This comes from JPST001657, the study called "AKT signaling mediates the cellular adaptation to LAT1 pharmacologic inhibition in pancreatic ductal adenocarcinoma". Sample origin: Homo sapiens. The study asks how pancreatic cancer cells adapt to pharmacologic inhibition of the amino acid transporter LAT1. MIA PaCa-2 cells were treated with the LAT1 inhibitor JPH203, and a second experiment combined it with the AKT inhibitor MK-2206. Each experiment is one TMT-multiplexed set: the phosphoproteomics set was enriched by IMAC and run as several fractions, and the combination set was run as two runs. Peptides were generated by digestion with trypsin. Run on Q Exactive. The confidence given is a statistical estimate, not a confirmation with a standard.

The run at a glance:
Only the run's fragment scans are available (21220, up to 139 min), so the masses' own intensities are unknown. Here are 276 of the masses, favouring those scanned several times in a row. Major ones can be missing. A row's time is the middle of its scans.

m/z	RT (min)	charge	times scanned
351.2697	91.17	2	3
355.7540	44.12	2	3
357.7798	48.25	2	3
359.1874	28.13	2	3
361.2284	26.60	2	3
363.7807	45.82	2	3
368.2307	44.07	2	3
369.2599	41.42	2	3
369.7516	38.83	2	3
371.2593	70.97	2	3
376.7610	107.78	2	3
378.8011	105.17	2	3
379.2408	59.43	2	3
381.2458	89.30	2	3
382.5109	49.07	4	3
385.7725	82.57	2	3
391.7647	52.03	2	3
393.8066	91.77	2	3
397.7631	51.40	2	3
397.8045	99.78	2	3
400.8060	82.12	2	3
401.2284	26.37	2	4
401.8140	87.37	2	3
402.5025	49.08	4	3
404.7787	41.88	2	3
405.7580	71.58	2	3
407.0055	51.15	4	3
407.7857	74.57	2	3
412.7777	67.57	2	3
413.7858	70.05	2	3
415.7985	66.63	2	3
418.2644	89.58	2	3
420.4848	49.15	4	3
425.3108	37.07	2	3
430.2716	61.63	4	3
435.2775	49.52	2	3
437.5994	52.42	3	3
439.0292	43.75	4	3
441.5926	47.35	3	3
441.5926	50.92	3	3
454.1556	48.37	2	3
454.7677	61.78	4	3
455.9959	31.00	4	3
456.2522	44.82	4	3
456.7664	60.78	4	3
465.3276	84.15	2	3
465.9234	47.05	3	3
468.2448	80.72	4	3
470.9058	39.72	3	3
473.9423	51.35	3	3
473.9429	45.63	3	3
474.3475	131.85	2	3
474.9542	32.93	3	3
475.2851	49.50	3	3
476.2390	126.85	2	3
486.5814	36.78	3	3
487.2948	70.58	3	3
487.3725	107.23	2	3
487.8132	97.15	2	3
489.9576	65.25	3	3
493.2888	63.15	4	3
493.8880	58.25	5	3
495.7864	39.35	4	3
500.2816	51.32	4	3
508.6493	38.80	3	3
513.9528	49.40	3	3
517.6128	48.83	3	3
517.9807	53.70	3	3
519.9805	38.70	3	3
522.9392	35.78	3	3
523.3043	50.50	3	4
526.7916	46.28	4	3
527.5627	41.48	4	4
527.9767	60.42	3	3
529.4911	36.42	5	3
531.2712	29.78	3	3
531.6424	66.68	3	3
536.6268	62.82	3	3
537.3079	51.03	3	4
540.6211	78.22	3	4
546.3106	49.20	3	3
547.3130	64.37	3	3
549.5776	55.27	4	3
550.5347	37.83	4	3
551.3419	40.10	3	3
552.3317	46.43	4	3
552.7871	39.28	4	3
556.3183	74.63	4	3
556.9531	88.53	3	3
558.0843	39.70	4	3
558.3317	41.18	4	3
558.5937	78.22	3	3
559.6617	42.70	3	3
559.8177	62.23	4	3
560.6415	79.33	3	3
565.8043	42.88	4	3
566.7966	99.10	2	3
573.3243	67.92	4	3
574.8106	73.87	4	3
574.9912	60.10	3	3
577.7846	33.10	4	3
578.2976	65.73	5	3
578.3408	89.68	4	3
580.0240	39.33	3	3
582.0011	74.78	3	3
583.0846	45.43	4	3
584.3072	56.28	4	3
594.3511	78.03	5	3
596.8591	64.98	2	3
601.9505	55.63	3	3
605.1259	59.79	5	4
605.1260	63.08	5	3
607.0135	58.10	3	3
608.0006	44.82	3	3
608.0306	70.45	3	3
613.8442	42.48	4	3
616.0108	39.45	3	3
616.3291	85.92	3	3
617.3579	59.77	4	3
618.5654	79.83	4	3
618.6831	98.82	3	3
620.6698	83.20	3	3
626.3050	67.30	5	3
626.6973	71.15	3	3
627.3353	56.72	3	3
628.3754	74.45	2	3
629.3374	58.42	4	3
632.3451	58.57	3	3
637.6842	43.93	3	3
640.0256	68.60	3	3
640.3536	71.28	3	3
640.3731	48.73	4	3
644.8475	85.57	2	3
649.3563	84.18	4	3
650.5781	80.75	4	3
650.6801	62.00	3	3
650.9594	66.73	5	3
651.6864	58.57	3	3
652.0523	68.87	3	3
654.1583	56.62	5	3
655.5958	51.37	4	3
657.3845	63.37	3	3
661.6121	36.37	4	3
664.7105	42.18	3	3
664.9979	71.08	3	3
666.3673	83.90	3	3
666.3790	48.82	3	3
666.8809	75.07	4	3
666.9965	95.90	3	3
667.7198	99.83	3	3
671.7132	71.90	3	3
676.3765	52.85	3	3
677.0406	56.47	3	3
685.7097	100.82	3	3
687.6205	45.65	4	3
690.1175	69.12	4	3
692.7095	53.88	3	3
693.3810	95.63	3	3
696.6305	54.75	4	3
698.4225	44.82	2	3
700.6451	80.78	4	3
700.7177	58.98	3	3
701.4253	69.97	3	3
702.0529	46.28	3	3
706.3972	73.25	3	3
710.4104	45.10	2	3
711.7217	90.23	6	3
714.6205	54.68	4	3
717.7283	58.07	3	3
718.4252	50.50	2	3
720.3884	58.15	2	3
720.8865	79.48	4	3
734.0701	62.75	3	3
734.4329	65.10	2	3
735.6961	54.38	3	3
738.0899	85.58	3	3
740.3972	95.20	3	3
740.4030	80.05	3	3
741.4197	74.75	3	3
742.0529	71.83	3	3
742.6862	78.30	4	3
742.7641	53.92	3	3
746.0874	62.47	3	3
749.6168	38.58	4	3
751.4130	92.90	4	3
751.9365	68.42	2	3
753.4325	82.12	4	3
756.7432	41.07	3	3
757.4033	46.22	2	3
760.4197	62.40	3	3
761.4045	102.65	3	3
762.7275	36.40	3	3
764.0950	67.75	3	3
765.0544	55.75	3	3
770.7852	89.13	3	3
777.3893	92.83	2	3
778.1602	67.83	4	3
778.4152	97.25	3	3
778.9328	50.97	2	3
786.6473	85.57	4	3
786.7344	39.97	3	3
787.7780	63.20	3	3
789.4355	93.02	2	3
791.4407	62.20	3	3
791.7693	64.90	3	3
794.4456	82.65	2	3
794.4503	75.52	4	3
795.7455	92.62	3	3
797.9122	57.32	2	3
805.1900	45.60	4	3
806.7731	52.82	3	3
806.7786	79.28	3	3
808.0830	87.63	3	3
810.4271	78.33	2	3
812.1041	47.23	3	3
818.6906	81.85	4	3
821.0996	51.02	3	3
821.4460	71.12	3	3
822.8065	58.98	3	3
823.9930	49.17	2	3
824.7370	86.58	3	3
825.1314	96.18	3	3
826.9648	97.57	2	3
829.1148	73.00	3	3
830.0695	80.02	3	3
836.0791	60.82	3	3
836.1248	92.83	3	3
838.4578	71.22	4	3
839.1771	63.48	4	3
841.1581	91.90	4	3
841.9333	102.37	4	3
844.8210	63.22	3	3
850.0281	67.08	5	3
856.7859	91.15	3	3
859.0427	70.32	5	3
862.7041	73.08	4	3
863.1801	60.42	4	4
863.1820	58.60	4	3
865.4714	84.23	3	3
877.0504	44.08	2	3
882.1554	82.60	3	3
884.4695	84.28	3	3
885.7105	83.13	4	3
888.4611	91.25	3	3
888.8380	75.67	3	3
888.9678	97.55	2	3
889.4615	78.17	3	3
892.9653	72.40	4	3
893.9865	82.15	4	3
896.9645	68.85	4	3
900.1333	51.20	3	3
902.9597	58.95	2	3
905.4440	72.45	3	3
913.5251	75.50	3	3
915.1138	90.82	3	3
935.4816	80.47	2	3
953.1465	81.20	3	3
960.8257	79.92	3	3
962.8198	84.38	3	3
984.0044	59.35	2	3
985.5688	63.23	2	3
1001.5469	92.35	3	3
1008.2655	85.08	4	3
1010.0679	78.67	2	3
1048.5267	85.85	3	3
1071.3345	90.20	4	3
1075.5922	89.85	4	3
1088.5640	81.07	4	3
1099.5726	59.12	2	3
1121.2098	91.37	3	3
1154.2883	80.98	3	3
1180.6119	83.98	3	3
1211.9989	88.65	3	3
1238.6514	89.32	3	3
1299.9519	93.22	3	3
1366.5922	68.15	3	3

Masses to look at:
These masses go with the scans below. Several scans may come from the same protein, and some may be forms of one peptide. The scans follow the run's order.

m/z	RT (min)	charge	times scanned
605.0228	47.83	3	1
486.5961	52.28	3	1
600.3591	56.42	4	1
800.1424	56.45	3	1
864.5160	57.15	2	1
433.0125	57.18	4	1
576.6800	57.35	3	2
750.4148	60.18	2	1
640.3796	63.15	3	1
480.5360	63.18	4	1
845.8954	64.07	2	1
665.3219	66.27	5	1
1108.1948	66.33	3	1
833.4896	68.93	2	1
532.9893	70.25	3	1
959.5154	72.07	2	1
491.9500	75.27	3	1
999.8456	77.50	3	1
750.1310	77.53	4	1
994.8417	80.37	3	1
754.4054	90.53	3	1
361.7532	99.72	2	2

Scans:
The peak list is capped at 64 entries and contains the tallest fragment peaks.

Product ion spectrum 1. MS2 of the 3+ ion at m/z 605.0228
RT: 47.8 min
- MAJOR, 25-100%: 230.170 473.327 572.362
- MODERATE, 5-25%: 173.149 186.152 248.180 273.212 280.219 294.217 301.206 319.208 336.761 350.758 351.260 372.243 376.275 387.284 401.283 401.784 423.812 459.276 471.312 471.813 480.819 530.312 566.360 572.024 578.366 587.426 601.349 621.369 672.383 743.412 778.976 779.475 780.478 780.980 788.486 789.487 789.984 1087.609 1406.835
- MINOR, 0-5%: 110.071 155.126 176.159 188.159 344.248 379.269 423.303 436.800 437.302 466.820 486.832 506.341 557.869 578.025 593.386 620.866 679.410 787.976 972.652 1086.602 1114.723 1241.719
Candidate: [TMT6plex]-AASAAAAGS[Phospho]LK[TMT6plex]K[TMT6plex]
Match confidence: very high
Marked peaks: 376.275 (y_1); 423.812 (y_3++); 301.206 (b_1); 372.243 (b_2); 459.276 (b_3); 530.312 (b_4); 601.349 (b_5); 672.383 (b_6); 972.652 (y_5-H3PO4); 486.832 (y_5-H3PO4++); 1114.723 (y_7-H3PO4); 557.869 (y_7-H3PO4++); 593.386 (y_8-H3PO4++); 273.212 (a_1); 344.248 (a_2); 572.362 (prec-H3PO4+++); 230.170 (cleaved tag)

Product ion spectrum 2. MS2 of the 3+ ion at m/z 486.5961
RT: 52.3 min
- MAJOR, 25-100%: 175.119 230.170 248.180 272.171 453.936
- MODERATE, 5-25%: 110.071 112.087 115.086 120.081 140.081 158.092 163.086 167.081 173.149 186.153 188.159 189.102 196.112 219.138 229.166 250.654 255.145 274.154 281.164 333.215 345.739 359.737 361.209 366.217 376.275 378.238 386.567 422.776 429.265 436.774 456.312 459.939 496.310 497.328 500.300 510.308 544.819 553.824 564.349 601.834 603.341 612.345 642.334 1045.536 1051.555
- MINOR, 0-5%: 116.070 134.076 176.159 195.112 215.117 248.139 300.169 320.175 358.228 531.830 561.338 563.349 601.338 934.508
Candidate: [TMT6plex]-MK[TMT6plex]PGFS[Phospho]PR
Match confidence: high
Marked peaks: 175.119 (y_1); 272.171 (y_2); 361.209 (b_1); 359.737 (b_2++); 436.774 (b_4++); 510.308 (b_5++); 642.334 (b_7++); 158.092 (y_1-NH3); 255.145 (y_2-NH3); 500.300 (y_7-H3PO4++); 544.819 (b_6-H3PO4++); 333.215 (a_1); 453.936 (prec-H3PO4+++); 112.087 (R-NH3 immonium); 120.081 (F immonium); 230.170 (cleaved tag)

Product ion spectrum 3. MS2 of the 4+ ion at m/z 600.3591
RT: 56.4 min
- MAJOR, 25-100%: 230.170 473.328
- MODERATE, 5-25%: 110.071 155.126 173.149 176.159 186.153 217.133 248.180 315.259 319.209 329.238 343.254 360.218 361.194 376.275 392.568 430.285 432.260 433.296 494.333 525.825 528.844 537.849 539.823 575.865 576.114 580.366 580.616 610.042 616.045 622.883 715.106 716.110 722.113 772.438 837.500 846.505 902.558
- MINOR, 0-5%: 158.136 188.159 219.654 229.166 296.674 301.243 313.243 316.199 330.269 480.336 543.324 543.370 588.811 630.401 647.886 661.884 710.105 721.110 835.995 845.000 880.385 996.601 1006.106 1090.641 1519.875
Candidate: [TMT6plex]-ISLSK[TMT6plex]S[Phospho]PTK[TMT6plex]TDPK[TMT6plex]
Match confidence: high
Marked peaks: 376.275 (y_1); 473.328 (y_2); 622.883 (y_7++); 343.254 (b_1); 430.285 (b_2); 543.370 (b_3); 630.401 (b_4); 494.333 (b_5++); 528.844 (b_6-H3PO4++); 846.505 (b_9-H2O++); 315.259 (a_1); 575.865 (prec-H3PO4++++); 772.438 (PTK[TMT6plex]TD internal); 230.170 (cleaved tag); 576.114 (prec-H3PO4++++ isotope)

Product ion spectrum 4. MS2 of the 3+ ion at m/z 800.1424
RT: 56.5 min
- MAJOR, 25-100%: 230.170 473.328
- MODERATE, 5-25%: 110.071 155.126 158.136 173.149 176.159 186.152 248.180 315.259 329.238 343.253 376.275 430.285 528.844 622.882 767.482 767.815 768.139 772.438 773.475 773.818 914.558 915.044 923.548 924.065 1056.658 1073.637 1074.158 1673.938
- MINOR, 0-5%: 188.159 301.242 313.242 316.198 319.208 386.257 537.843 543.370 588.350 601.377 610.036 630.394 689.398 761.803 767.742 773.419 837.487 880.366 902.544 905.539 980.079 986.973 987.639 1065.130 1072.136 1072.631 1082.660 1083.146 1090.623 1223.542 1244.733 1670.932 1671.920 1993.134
The same neutral mass as scan 3, at another charge and at about the same time. Recurring here: scan 3's b_1, b_2, b_3, b_4, y_1, y_2 and y_7++.
Candidate: [TMT6plex]-ISLSK[TMT6plex]S[Phospho]PTK[TMT6plex]TDPK[TMT6plex]
Match confidence: very high
Marked peaks: 376.275 (y_1); 473.328 (y_2); 588.350 (y_3); 689.398 (y_4); 622.882 (y_7++); 343.253 (b_1); 430.285 (b_2); 543.370 (b_3); 630.394 (b_4); 528.844 (b_6-H3PO4++); 914.558 (b_11-H3PO4++); 315.259 (a_1); 767.482 (prec-H3PO4+++); 772.438 (PTK[TMT6plex]TD internal); 230.170 (cleaved tag)

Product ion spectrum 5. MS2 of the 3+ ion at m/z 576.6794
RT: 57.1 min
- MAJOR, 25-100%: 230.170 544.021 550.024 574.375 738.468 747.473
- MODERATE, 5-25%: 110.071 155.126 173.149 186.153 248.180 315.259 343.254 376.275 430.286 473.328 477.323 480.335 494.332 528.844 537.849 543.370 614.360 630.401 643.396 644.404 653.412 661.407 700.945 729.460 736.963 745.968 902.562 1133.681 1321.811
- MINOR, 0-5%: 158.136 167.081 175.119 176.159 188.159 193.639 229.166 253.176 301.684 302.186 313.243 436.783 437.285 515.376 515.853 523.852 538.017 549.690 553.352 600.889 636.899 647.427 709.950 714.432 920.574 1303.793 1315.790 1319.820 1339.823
Compared with scan 4, the neutral mass is about 670.39 Da lighter. Shared peaks include scan 4's b_1, b_2, b_3, b_4 and y_1.
Candidate: [TMT6plex]-ISLSK[TMT6plex]S[Phospho]PTK[TMT6plex]
Match confidence: very high
Marked peaks: 376.275 (y_1); 477.323 (y_2); 574.375 (y_3); 343.254 (b_1); 430.286 (b_2); 543.370 (b_3); 630.401 (b_4); 494.332 (b_5++); 643.396 (y_4-H3PO4); 600.889 (y_7-H3PO4++); 644.404 (y_8-H3PO4++); 528.844 (b_6-H3PO4++); 315.259 (a_1); 515.376 (a_3); 544.021 (prec-H3PO4+++); 230.170 (cleaved tag)

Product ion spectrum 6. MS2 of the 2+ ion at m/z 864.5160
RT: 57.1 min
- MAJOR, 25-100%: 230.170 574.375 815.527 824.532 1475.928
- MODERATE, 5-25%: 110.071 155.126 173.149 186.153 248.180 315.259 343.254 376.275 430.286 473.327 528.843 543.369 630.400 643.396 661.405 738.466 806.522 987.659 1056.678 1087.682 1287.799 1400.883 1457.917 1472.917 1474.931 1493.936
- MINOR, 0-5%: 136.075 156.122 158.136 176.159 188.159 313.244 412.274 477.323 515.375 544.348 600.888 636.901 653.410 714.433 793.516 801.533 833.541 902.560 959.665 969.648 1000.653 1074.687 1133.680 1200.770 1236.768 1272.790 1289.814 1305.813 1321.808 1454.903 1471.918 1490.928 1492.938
The same neutral mass as scan 5, in a different charge state and at about the same time. Shared peaks include that scan's b_1, b_2, b_3, b_4, y_1, y_2 and y_3.
Candidate: [TMT6plex]-ISLSK[TMT6plex]S[Phospho]PTK[TMT6plex]
Match confidence: very high
Marked peaks: 376.275 (y_1); 477.323 (y_2); 574.375 (y_3); 343.254 (b_1); 430.286 (b_2); 543.369 (b_3); 630.400 (b_4); 987.659 (b_5); 643.396 (y_4-H3PO4); 1000.653 (y_5-H3PO4); 1087.682 (y_6-H3PO4); 544.348 (y_6-H3PO4++); 1200.770 (y_7-H3PO4); 600.888 (y_7-H3PO4++); 1287.799 (y_8-H3PO4); 412.274 (b_2-H2O); 969.648 (b_5-H2O); 1056.678 (b_6-H3PO4); 528.843 (b_6-H3PO4++); 315.259 (a_1); 515.375 (a_3); 959.665 (a_5); 815.527 (prec-H3PO4++); 230.170 (cleaved tag)

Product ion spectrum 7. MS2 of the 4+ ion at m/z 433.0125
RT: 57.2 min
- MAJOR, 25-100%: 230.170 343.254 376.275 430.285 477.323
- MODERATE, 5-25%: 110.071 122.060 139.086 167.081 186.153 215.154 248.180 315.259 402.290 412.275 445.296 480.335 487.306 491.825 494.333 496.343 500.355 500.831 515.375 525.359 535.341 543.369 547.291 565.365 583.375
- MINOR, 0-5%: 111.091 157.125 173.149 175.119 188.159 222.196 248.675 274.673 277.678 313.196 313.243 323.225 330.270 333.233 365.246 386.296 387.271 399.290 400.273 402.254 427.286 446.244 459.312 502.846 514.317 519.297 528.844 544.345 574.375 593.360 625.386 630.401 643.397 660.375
Candidate: [TMT6plex]-ISLSK[TMT6plex]S[Phospho]PTK[TMT6plex] selected as M+1
Match confidence: very high
Marked peaks: 376.275 (y_1); 477.323 (y_2); 574.375 (y_3); 343.254 (b_1); 430.285 (b_2); 543.369 (b_3); 630.401 (b_4); 494.333 (b_5++); 459.312 (y_2-H2O); 643.397 (y_4-H3PO4); 500.831 (y_5-H3PO4++); 544.345 (y_6-H3PO4++); 412.275 (b_2-H2O); 525.359 (b_3-H2O); 528.844 (b_6-H3PO4++); 315.259 (a_1); 402.290 (a_2); 515.375 (a_3); 427.286 (SK[TMT6plex]-H2O internal); 445.296 (SK[TMT6plex] internal); 230.170 (cleaved tag)

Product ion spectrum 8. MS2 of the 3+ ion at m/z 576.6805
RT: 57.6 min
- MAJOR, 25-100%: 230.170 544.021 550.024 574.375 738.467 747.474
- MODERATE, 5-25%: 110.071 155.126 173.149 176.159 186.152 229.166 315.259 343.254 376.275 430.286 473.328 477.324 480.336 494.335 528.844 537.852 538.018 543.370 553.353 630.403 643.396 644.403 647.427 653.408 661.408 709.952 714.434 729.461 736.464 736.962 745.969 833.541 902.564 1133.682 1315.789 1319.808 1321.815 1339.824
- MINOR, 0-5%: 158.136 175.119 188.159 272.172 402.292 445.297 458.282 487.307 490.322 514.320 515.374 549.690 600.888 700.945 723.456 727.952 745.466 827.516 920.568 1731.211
The same neutral mass as scan 6, in a different charge state and at about the same time. Recurring here: scan 6's b_1, b_2, b_3, b_4, y_1, y_2 and y_3.
Candidate: [TMT6plex]-ISLSK[TMT6plex]S[Phospho]PTK[TMT6plex]
Match confidence: high
Marked peaks: 376.275 (y_1); 477.324 (y_2); 574.375 (y_3); 343.254 (b_1); 430.286 (b_2); 543.370 (b_3); 630.403 (b_4); 494.335 (b_5++); 643.396 (y_4-H3PO4); 600.888 (y_7-H3PO4++); 644.403 (y_8-H3PO4++); 528.844 (b_6-H3PO4++); 315.259 (a_1); 402.292 (a_2); 515.374 (a_3); 544.021 (prec-H3PO4+++); 230.170 (cleaved tag)

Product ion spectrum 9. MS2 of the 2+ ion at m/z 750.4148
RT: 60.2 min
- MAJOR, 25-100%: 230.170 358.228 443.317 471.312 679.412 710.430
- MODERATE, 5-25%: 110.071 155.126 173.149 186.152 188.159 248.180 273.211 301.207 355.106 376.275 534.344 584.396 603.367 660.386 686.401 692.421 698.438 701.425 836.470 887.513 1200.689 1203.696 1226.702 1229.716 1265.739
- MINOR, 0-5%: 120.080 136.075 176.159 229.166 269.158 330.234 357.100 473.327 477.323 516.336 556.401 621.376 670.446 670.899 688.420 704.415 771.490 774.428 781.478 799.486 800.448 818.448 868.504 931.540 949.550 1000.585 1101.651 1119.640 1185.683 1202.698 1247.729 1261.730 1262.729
Candidate: [TMT6plex]-AGLLNTS[Phospho]GTK[TMT6plex]
Match confidence: high
Marked peaks: 376.275 (y_1); 477.323 (y_2); 534.344 (y_3); 301.207 (b_1); 358.228 (b_2); 471.312 (b_3); 584.396 (b_4); 698.438 (b_5); 799.486 (b_6); 516.336 (y_3-H2O); 603.367 (y_4-H3PO4); 704.415 (y_5-H3PO4); 818.448 (y_6-H3PO4); 931.540 (y_7-H3PO4); 1101.651 (y_9-H3PO4); 781.478 (b_6-H2O); 868.504 (b_7-H3PO4); 273.211 (a_1); 330.234 (a_2); 443.317 (a_3); 556.401 (a_4); 670.446 (a_5); 771.490 (a_6); 701.425 (prec-H3PO4++); 230.170 (cleaved tag)

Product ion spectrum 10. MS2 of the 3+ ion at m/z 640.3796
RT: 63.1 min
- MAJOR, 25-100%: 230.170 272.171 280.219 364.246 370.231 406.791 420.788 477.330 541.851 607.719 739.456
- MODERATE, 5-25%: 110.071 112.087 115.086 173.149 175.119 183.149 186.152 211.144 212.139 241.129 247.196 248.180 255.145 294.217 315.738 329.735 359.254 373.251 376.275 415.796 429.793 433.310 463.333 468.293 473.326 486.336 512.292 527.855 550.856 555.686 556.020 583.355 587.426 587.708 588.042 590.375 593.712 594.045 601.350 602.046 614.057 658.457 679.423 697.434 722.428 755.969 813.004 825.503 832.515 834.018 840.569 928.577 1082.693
Candidate: [TMT6plex]-K[TMT6plex]AS[Phospho]ILEPLTRPR
Match confidence: very high
Marked peaks: 175.119 (y_1); 272.171 (y_2); 739.456 (y_6); 370.231 (y_6++); 587.426 (b_1); 294.217 (b_1++); 329.735 (b_2++); 255.145 (y_2-NH3); 512.292 (y_4-NH3); 722.428 (y_6-NH3); 364.246 (b_3-H3PO4++); 840.569 (b_4-H3PO4); 420.788 (b_4-H3PO4++); 477.330 (b_5-H3PO4++); 1082.693 (b_6-H3PO4); 541.851 (b_6-H3PO4++); 590.375 (b_7-H3PO4++); 607.719 (prec-H3PO4+++); 468.293 (PLTR internal); 112.087 (R-NH3 immonium); 230.170 (cleaved tag)

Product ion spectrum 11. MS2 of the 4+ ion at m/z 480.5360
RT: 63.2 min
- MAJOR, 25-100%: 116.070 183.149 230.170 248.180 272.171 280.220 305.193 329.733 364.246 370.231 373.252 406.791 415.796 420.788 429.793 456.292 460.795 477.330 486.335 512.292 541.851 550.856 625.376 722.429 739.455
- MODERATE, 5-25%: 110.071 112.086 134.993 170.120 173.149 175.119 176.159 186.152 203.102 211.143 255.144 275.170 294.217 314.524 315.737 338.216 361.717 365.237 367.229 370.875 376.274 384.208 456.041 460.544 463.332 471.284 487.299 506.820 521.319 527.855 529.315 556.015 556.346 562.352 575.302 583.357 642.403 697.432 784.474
The same neutral mass as scan 10, in a different charge state and at about the same time. Recurring here: scan 10's b_1++, b_2++, y_1, y_2, y_6 and y_6++.
Candidate: [TMT6plex]-K[TMT6plex]AS[Phospho]ILEPLTRPR
Match confidence: very high
Marked peaks: 175.119 (y_1); 272.171 (y_2); 529.315 (y_4); 642.403 (y_5); 739.455 (y_6); 370.231 (y_6++); 294.217 (b_1++); 329.733 (b_2++); 255.144 (y_2-NH3); 512.292 (y_4-NH3); 625.376 (y_5-NH3); 722.429 (y_6-NH3); 361.717 (y_6-NH3++); 364.246 (b_3-H3PO4++); 420.788 (b_4-H3PO4++); 477.330 (b_5-H3PO4++); 541.851 (b_6-H3PO4++); 456.041 (prec-H3PO4++++); 112.086 (R-NH3 immonium); 230.170 (cleaved tag); 456.292 (prec-H3PO4++++ isotope)

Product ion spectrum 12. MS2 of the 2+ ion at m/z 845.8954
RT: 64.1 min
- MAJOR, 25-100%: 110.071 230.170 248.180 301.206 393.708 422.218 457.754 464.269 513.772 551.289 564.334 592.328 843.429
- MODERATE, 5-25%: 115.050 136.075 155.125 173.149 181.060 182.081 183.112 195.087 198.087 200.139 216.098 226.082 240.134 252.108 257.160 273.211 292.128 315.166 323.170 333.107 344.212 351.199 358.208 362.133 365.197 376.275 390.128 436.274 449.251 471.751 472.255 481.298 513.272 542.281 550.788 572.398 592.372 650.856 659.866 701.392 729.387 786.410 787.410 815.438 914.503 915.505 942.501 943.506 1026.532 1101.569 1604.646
Candidate: [TMT6plex]-AYQHGGVTGLSQY[Phospho] selected as M+1
Match confidence: low
Alternatives: [TMT6plex]-AYQHGGVTGLS[Phospho]QY selected as M+1 (low); [TMT6plex]-AYQHGGVT[Phospho]GLSQY selected as M+1 (very low)
Too few site-determining ions to place the modification firmly.
Marked peaks under the best match: 301.206 (b_1); 464.269 (b_2); 592.328 (b_3); 729.387 (b_4); 786.410 (b_5); 843.429 (b_6); 422.218 (b_6++); 942.501 (b_7); 471.751 (b_7++); 550.788 (b_9++); 513.272 (b_8-H2O++); 273.211 (a_1); 436.274 (a_2); 564.334 (a_3); 701.392 (a_4); 815.438 (a_6); 914.503 (a_7); 115.050 (GG internal); 195.087 (HG internal); 198.087 (SQ-H2O internal); 216.098 (SQ internal); 252.108 (HGG internal); 292.128 (YQ internal); 315.166 (GGVT internal); 110.071 (H immonium); 136.075 (Y immonium); 230.170 (cleaved tag); 472.255 (b_7++ isotope); 513.772 (b_8-H2O++ isotope); 551.289 (b_9++ isotope); 787.410 (b_5 isotope); 915.505 (a_7 isotope); 943.506 (b_7 isotope)

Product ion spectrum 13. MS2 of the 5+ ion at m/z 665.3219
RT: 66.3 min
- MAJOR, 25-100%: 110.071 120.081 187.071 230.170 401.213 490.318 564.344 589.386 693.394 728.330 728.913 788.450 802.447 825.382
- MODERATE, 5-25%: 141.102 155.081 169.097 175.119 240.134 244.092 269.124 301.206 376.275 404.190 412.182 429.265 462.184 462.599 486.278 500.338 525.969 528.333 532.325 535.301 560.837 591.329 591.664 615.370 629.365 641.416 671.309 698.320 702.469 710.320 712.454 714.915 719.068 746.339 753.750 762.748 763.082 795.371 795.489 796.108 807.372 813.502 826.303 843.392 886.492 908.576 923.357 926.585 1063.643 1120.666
Candidate: [TMT6plex]-AQVLATIHGHAGAFPAAGDAGEGAPGGGSS[Phospho]PER
Match confidence: high
Alternatives: [TMT6plex]-AQVLATIHGHAGAFPAAGDAGEGAPGGGS[Phospho]SPER (very low)
Too few site-determining ions to place the modification firmly.
Marked peaks under the best match: 175.119 (y_1); 401.213 (y_3); 826.303 (y_8); 923.357 (y_9); 462.184 (y_9++); 301.206 (b_1); 429.265 (b_2); 528.333 (b_3); 641.416 (b_4); 712.454 (b_5); 813.502 (b_6); 926.585 (b_7); 1063.643 (b_8); 532.325 (b_8++); 1120.666 (b_9); 560.837 (b_9++); 629.365 (b_10++); 693.394 (b_12++); 462.599 (b_12+++); 728.913 (b_13++); 486.278 (b_13+++); 802.447 (b_14++); 535.301 (b_14+++); 886.492 (b_16++); 591.329 (b_16+++); 671.309 (y_7-H3PO4); 728.330 (y_8-H3PO4); 825.382 (y_9-H3PO4); 795.489 (b_6-H2O); 908.576 (b_7-H2O); 500.338 (a_3); 141.102 (PA-CO internal); 155.081 (PG internal); 169.097 (PA internal); 187.071 (DA internal); 240.134 (PAA internal); 244.092 (AGD internal); 269.124 (PGGG internal); 412.182 (PAAGD internal); 110.071 (H immonium); 120.081 (F immonium); 230.170 (cleaved tag); 591.664 (b_16+++ isotope)

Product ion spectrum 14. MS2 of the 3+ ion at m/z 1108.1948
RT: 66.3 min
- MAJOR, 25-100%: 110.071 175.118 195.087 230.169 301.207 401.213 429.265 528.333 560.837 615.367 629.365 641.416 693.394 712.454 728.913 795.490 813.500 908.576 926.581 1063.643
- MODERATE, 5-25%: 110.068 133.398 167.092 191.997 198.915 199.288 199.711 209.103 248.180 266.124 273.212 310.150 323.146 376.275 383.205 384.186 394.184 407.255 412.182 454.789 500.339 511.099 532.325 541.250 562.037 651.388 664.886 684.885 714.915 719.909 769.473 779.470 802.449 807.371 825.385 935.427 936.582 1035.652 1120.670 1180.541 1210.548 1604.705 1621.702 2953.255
The same neutral mass as scan 13, at another charge and at about the same time. Shared peaks include that scan's b_9, b_9++, b_10++, b_12++, b_13++, b_14++, y_1 and y_3.
Candidate: [TMT6plex]-AQVLATIHGHAGAFPAAGDAGEGAPGGGSS[Phospho]PER
Match confidence: high
Alternatives: [TMT6plex]-AQVLATIHGHAGAFPAAGDAGEGAPGGGS[Phospho]SPER (very low)
Too few site-determining ions to place the modification firmly.
Marked peaks under the best match: 175.118 (y_1); 401.213 (y_3); 301.207 (b_1); 429.265 (b_2); 528.333 (b_3); 641.416 (b_4); 712.454 (b_5); 813.500 (b_6); 926.581 (b_7); 1063.643 (b_8); 532.325 (b_8++); 1120.670 (b_9); 560.837 (b_9++); 629.365 (b_10++); 664.886 (b_11++); 693.394 (b_12++); 728.913 (b_13++); 802.449 (b_14++); 383.205 (y_3-H2O); 384.186 (y_3-NH3); 825.385 (y_9-H3PO4); 1210.548 (y_14-H3PO4); 1621.702 (y_19-H3PO4); 795.490 (b_6-H2O); 908.576 (b_7-H2O); 684.885 (b_12-NH3++); 719.909 (b_13-H2O++); 273.212 (a_1); 500.339 (a_3); 1035.652 (a_8); 167.092 (HG-CO internal); 195.087 (HG internal); 209.103 (HA internal); 266.124 (GHA internal); 323.146 (GHAG internal); 412.182 (PAAGD internal); 110.071 (H immonium); 230.169 (cleaved tag)

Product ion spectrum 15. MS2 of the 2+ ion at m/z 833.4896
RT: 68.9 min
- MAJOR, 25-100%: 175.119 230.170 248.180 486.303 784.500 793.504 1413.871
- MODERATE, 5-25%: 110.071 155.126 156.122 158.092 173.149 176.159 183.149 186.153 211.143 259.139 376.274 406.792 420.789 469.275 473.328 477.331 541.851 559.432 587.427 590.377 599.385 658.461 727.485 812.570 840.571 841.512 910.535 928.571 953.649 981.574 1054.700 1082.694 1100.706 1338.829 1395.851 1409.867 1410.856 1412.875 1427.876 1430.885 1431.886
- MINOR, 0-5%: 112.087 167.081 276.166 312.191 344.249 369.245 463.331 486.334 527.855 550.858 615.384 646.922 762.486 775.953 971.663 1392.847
Against scan 11, this peptide measures about 253.15 Da lighter. Recurring here: that scan's y_1. Moved by the same mass: scan 11's y_4 to 276.166 (y_2 here), y_6 to 486.303 (y_4 here).
Candidate: [TMT6plex]-K[TMT6plex]AS[Phospho]ILEPLTR
Match confidence: very high
Marked peaks: 175.119 (y_1); 276.166 (y_2); 486.303 (y_4); 841.512 (y_7); 587.427 (b_1); 658.461 (b_2); 158.092 (y_1-NH3); 259.139 (y_2-NH3); 469.275 (y_4-NH3); 910.535 (y_8-H3PO4); 981.574 (y_9-H3PO4); 727.485 (b_3-H3PO4); 840.571 (b_4-H3PO4); 953.649 (b_5-H3PO4); 477.331 (b_5-H3PO4++); 1082.694 (b_6-H3PO4); 541.851 (b_6-H3PO4++); 590.377 (b_7-H3PO4++); 646.922 (b_8-H3PO4++); 559.432 (a_1); 784.500 (prec-H3PO4++); 183.149 (PL-CO internal); 211.143 (PL internal); 312.191 (PLT internal); 112.087 (R-NH3 immonium); 230.170 (cleaved tag)

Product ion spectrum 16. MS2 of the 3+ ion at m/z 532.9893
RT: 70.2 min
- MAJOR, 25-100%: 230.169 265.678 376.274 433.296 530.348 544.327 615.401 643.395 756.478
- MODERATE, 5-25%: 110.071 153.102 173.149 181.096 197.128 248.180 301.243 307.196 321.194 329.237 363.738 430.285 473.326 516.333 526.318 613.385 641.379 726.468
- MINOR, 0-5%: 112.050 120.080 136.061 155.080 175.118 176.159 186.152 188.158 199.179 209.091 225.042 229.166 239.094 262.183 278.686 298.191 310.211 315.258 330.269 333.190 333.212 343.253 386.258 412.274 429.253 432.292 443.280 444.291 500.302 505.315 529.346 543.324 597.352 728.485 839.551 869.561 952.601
Candidate: none found

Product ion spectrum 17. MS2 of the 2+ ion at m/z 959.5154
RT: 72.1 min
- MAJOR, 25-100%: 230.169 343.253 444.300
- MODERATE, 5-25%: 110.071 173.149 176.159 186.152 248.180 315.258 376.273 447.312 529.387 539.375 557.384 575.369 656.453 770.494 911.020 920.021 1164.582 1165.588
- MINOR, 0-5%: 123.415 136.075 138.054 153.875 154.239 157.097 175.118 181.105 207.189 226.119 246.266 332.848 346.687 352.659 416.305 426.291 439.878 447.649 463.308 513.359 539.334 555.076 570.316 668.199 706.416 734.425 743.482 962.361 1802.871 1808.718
Candidate: [TMT6plex]-ITLVSS[Phospho]GSGTMGAAK[TMT6plex]
Match confidence: low
Alternatives: [TMT6plex]-ITLVSSGS[Phospho]GTMGAAK[TMT6plex] (very low); [TMT6plex]-ITLVSSGSGT[Phospho]MGAAK[TMT6plex] (very low)
Too few site-determining ions to place the modification firmly.
Marked peaks under the best match: 376.273 (y_1); 447.312 (y_2); 575.369 (y_4); 706.416 (y_5); 343.253 (b_1); 444.300 (b_2); 557.384 (b_3); 656.453 (b_4); 743.482 (b_5); 1164.582 (y_11-H3PO4); 426.291 (b_2-H2O); 539.375 (b_3-H2O); 315.258 (a_1); 416.305 (a_2); 529.387 (a_3); 230.169 (cleaved tag); 1165.588 (y_11-H3PO4 isotope)

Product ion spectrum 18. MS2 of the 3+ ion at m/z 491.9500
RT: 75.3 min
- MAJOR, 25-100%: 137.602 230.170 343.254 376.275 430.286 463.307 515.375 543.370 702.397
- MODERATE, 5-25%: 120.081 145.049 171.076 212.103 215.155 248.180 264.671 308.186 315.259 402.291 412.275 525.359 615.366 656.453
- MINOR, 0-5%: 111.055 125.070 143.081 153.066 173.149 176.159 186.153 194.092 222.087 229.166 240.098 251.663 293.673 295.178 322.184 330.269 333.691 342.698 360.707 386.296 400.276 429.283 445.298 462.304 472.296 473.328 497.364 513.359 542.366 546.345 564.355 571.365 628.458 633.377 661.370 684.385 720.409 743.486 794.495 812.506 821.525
Candidate: [TMT6plex]-LSLLSS[Phospho]TSK[TMT6plex]
Match confidence: high
Marked peaks: 376.275 (y_1); 463.307 (y_2); 564.355 (y_3); 343.254 (b_1); 430.286 (b_2); 543.370 (b_3); 656.453 (b_4); 743.486 (b_5); 445.298 (y_2-H2O); 546.345 (y_3-H2O); 633.377 (y_4-H3PO4); 720.409 (y_5-H3PO4); 360.707 (y_5-H3PO4++); 412.275 (b_2-H2O); 525.359 (b_3-H2O); 812.506 (b_6-H3PO4); 315.259 (a_1); 402.291 (a_2); 515.375 (a_3); 628.458 (a_4); 230.170 (cleaved tag)

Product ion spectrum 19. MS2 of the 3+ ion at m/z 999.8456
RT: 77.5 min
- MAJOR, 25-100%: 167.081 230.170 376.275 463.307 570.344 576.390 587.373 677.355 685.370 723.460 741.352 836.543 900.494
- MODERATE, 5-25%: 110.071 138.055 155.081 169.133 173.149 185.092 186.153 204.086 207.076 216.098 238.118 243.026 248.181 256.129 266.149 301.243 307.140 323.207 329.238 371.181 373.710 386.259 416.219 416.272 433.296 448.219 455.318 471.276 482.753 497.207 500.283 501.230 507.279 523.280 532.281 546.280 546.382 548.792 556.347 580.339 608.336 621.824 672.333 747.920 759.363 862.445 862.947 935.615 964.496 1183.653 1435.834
Candidate: [TMT6plex]-SM[Oxidation]AHS[Phospho]PGPVSQASPGTSSAVLFLSK[TMT6plex]
Match confidence: high
Marked peaks: 376.275 (y_1); 463.307 (y_2); 576.390 (y_3); 723.460 (y_4); 836.543 (y_5); 935.615 (y_6); 1435.834 (y_12); 672.333 (b_4); 497.207 (b_7++); 471.276 (b_3-CH4SO); 608.336 (b_4-CH4SO); 741.352 (b_5-H3PO4); 371.181 (b_5-H3PO4++); 448.219 (b_7-H3PO4++); 546.280 (b_9-H3PO4++); 507.279 (a_3); 238.118 (ASP-H2O internal); 256.129 (ASP internal); 501.230 (PGTSSA internal); 110.071 (H immonium); 230.170 (cleaved tag)

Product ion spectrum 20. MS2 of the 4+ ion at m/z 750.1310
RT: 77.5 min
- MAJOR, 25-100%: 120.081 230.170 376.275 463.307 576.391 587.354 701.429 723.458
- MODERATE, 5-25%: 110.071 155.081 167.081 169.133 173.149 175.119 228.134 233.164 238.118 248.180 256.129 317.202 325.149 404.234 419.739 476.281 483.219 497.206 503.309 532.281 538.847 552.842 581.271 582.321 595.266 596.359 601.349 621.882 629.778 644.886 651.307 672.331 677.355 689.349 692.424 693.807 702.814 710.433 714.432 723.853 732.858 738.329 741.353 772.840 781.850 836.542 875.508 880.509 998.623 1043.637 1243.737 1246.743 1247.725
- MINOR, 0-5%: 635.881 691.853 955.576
Same neutral mass as scan 19, in a different charge state and at about the same time. Shared peaks include scan 19's b_4, b_7++, y_1, y_2, y_3, y_4 and y_5.
Candidate: [TMT6plex]-SM[Oxidation]AHS[Phospho]PGPVSQASPGTSSAVLFLSK[TMT6plex]
Match confidence: very high
Marked peaks: 376.275 (y_1); 463.307 (y_2); 576.391 (y_3); 723.458 (y_4); 836.542 (y_5); 317.202 (b_1); 672.331 (b_4); 497.206 (b_7++); 595.266 (b_9++); 702.814 (b_11++); 738.329 (b_12++); 781.850 (b_13++); 741.353 (b_5-H3PO4); 629.778 (b_10-H2O++); 693.807 (b_11-H2O++); 732.858 (b_13-H3PO4++); 772.840 (b_13-H2O++); 155.081 (PG internal); 238.118 (ASP-H2O internal); 256.129 (ASP internal); 110.071 (H immonium); 120.081 (F immonium); 230.170 (cleaved tag)

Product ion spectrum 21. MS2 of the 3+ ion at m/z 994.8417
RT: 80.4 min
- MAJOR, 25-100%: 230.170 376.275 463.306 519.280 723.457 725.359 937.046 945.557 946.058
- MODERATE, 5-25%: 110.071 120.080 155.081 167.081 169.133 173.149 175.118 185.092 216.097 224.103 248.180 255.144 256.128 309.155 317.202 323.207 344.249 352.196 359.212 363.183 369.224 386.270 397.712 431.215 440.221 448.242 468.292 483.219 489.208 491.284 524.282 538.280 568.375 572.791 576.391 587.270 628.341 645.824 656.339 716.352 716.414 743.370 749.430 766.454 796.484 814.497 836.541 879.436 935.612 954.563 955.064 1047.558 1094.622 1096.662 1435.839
Candidate: [TMT6plex]-SMAHS[Phospho]PGPVSQASPGTSSAVLFLSK[TMT6plex] selected as M+1
Match confidence: very high
Marked peaks: 376.275 (y_1); 463.306 (y_2); 576.391 (y_3); 723.457 (y_4); 836.541 (y_5); 935.612 (y_6); 1435.839 (y_12); 317.202 (b_1); 448.242 (b_2); 519.280 (b_3); 656.339 (b_4); 489.208 (b_7++); 587.270 (b_9++); 725.359 (b_5-H3PO4); 363.183 (b_5-H3PO4++); 879.436 (b_7-H3PO4); 440.221 (b_7-H3PO4++); 538.280 (b_9-H3PO4++); 645.824 (b_11-H3PO4++); 491.284 (a_3); 628.341 (a_4); 256.128 (ASP internal); 110.071 (H immonium); 120.080 (F immonium); 230.170 (cleaved tag)

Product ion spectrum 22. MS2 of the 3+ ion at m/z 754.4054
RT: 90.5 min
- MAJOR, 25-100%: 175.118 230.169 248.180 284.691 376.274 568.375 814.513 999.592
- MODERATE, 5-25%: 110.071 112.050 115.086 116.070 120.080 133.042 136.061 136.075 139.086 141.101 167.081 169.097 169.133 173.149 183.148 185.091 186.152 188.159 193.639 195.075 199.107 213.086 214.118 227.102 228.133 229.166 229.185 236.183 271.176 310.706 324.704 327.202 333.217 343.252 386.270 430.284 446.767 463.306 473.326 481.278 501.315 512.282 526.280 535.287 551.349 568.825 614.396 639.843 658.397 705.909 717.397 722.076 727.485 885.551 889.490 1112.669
Candidate: [TMT6plex]-RLS[Phospho]PPEC[Carbamidomethyl]LNASLLGGVLR
Match confidence: very high
Marked peaks: 175.118 (y_1); 501.315 (y_5); 614.396 (y_6); 727.485 (y_7); 814.513 (y_8); 885.551 (y_9); 999.592 (y_10); 1112.669 (y_11); 386.270 (b_1); 193.639 (b_1++); 271.176 (y_2-NH3); 889.490 (y_17-H3PO4++); 568.375 (b_3-H3PO4); 284.691 (b_3-H3PO4++); 333.217 (b_4-H3PO4++); 526.280 (b_7-H3PO4++); 639.843 (b_9-H3PO4++); 214.118 (GGV internal); 228.133 (LGG internal); 327.202 (LGGV internal); 133.042 (C(cam) immonium); 230.169 (cleaved tag)

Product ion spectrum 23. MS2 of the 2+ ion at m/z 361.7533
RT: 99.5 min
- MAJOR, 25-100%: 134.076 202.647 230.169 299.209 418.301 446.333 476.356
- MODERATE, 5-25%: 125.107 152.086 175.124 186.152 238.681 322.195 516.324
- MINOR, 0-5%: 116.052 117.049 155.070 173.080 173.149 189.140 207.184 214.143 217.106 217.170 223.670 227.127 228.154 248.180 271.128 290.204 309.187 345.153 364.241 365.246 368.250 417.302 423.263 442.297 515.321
Candidate: unknown

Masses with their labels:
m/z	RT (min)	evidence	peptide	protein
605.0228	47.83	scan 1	[TMT6plex]-AASAAAAGS[Phospho]LK[TMT6plex]K[TMT6plex]	ELFN1
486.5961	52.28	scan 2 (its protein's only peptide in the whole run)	[TMT6plex]-MK[TMT6plex]PGFS[Phospho]PR	FBL (rests on one peptide)
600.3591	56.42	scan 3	[TMT6plex]-ISLSK[TMT6plex]S[Phospho]PTK[TMT6plex]TDPK[TMT6plex]	ZNF326
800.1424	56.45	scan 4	[TMT6plex]-ISLSK[TMT6plex]S[Phospho]PTK[TMT6plex]TDPK[TMT6plex]	ZNF326
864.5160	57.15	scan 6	[TMT6plex]-ISLSK[TMT6plex]S[Phospho]PTK[TMT6plex]	ZNF326
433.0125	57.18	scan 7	[TMT6plex]-ISLSK[TMT6plex]S[Phospho]PTK[TMT6plex] selected as M+1	ZNF326
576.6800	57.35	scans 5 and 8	[TMT6plex]-ISLSK[TMT6plex]S[Phospho]PTK[TMT6plex]	ZNF326
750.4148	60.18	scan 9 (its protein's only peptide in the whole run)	[TMT6plex]-AGLLNTS[Phospho]GTK[TMT6plex]	VAC14 (rests on one peptide)
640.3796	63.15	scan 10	[TMT6plex]-K[TMT6plex]AS[Phospho]ILEPLTRPR	ELFN1
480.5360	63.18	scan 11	[TMT6plex]-K[TMT6plex]AS[Phospho]ILEPLTRPR	ELFN1
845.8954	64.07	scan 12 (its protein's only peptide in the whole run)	[TMT6plex]-AYQHGGVTGLSQY[Phospho] selected as M+1 (site uncertain)	UPF1 (rests on one peptide)
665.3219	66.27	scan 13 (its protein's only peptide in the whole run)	[TMT6plex]-AQVLATIHGHAGAFPAAGDAGEGAPGGGSS[Phospho]PER (site uncertain)	PROSER2 (rests on one peptide)
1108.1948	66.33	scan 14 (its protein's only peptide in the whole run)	[TMT6plex]-AQVLATIHGHAGAFPAAGDAGEGAPGGGSS[Phospho]PER (site uncertain)	PROSER2 (rests on one peptide)
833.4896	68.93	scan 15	[TMT6plex]-K[TMT6plex]AS[Phospho]ILEPLTR	ELFN1
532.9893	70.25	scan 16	not assigned	-
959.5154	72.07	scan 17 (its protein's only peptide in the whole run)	[TMT6plex]-ITLVSS[Phospho]GSGTMGAAK[TMT6plex] (site uncertain)	FLOT1 (rests on one peptide)
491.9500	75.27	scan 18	[TMT6plex]-LSLLSS[Phospho]TSK[TMT6plex]	TFAP2E (or a close relative)
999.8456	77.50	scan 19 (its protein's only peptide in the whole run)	[TMT6plex]-SM[Oxidation]AHS[Phospho]PGPVSQASPGTSSAVLFLSK[TMT6plex]	MICAL1 (rests on one peptide)
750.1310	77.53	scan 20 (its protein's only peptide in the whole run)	[TMT6plex]-SM[Oxidation]AHS[Phospho]PGPVSQASPGTSSAVLFLSK[TMT6plex]	MICAL1 (rests on one peptide)
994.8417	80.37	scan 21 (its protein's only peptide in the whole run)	[TMT6plex]-SMAHS[Phospho]PGPVSQASPGTSSAVLFLSK[TMT6plex] selected as M+1	MICAL1 (rests on one peptide)
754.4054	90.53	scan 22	[TMT6plex]-RLS[Phospho]PPEC[Carbamidomethyl]LNASLLGGVLR	TFAP2E (or a close relative)
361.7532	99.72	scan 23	not assigned	-

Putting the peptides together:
- Scans 1, 10, 11 and 15: 3 peptides of Protein ELFN1 (ELFN1, P0C7U0). These scans cover residues 453-464 and 733-744 of its 828 residues.
- Scans 3, 4, 5, 6, 7 and 8: 2 peptides of DBIRD complex subunit ZNF326 (ZNF326, Q5BKZ1). These scans cover residues 265-277 of its 582 residues.
- Scans 18 and 22: 2 peptides of Transcription factor AP-2-epsilon (TFAP2E, Q6VUC0). These scans cover residues 225-233 and 244-261 of its 442 residues. Each could also come from a close relative.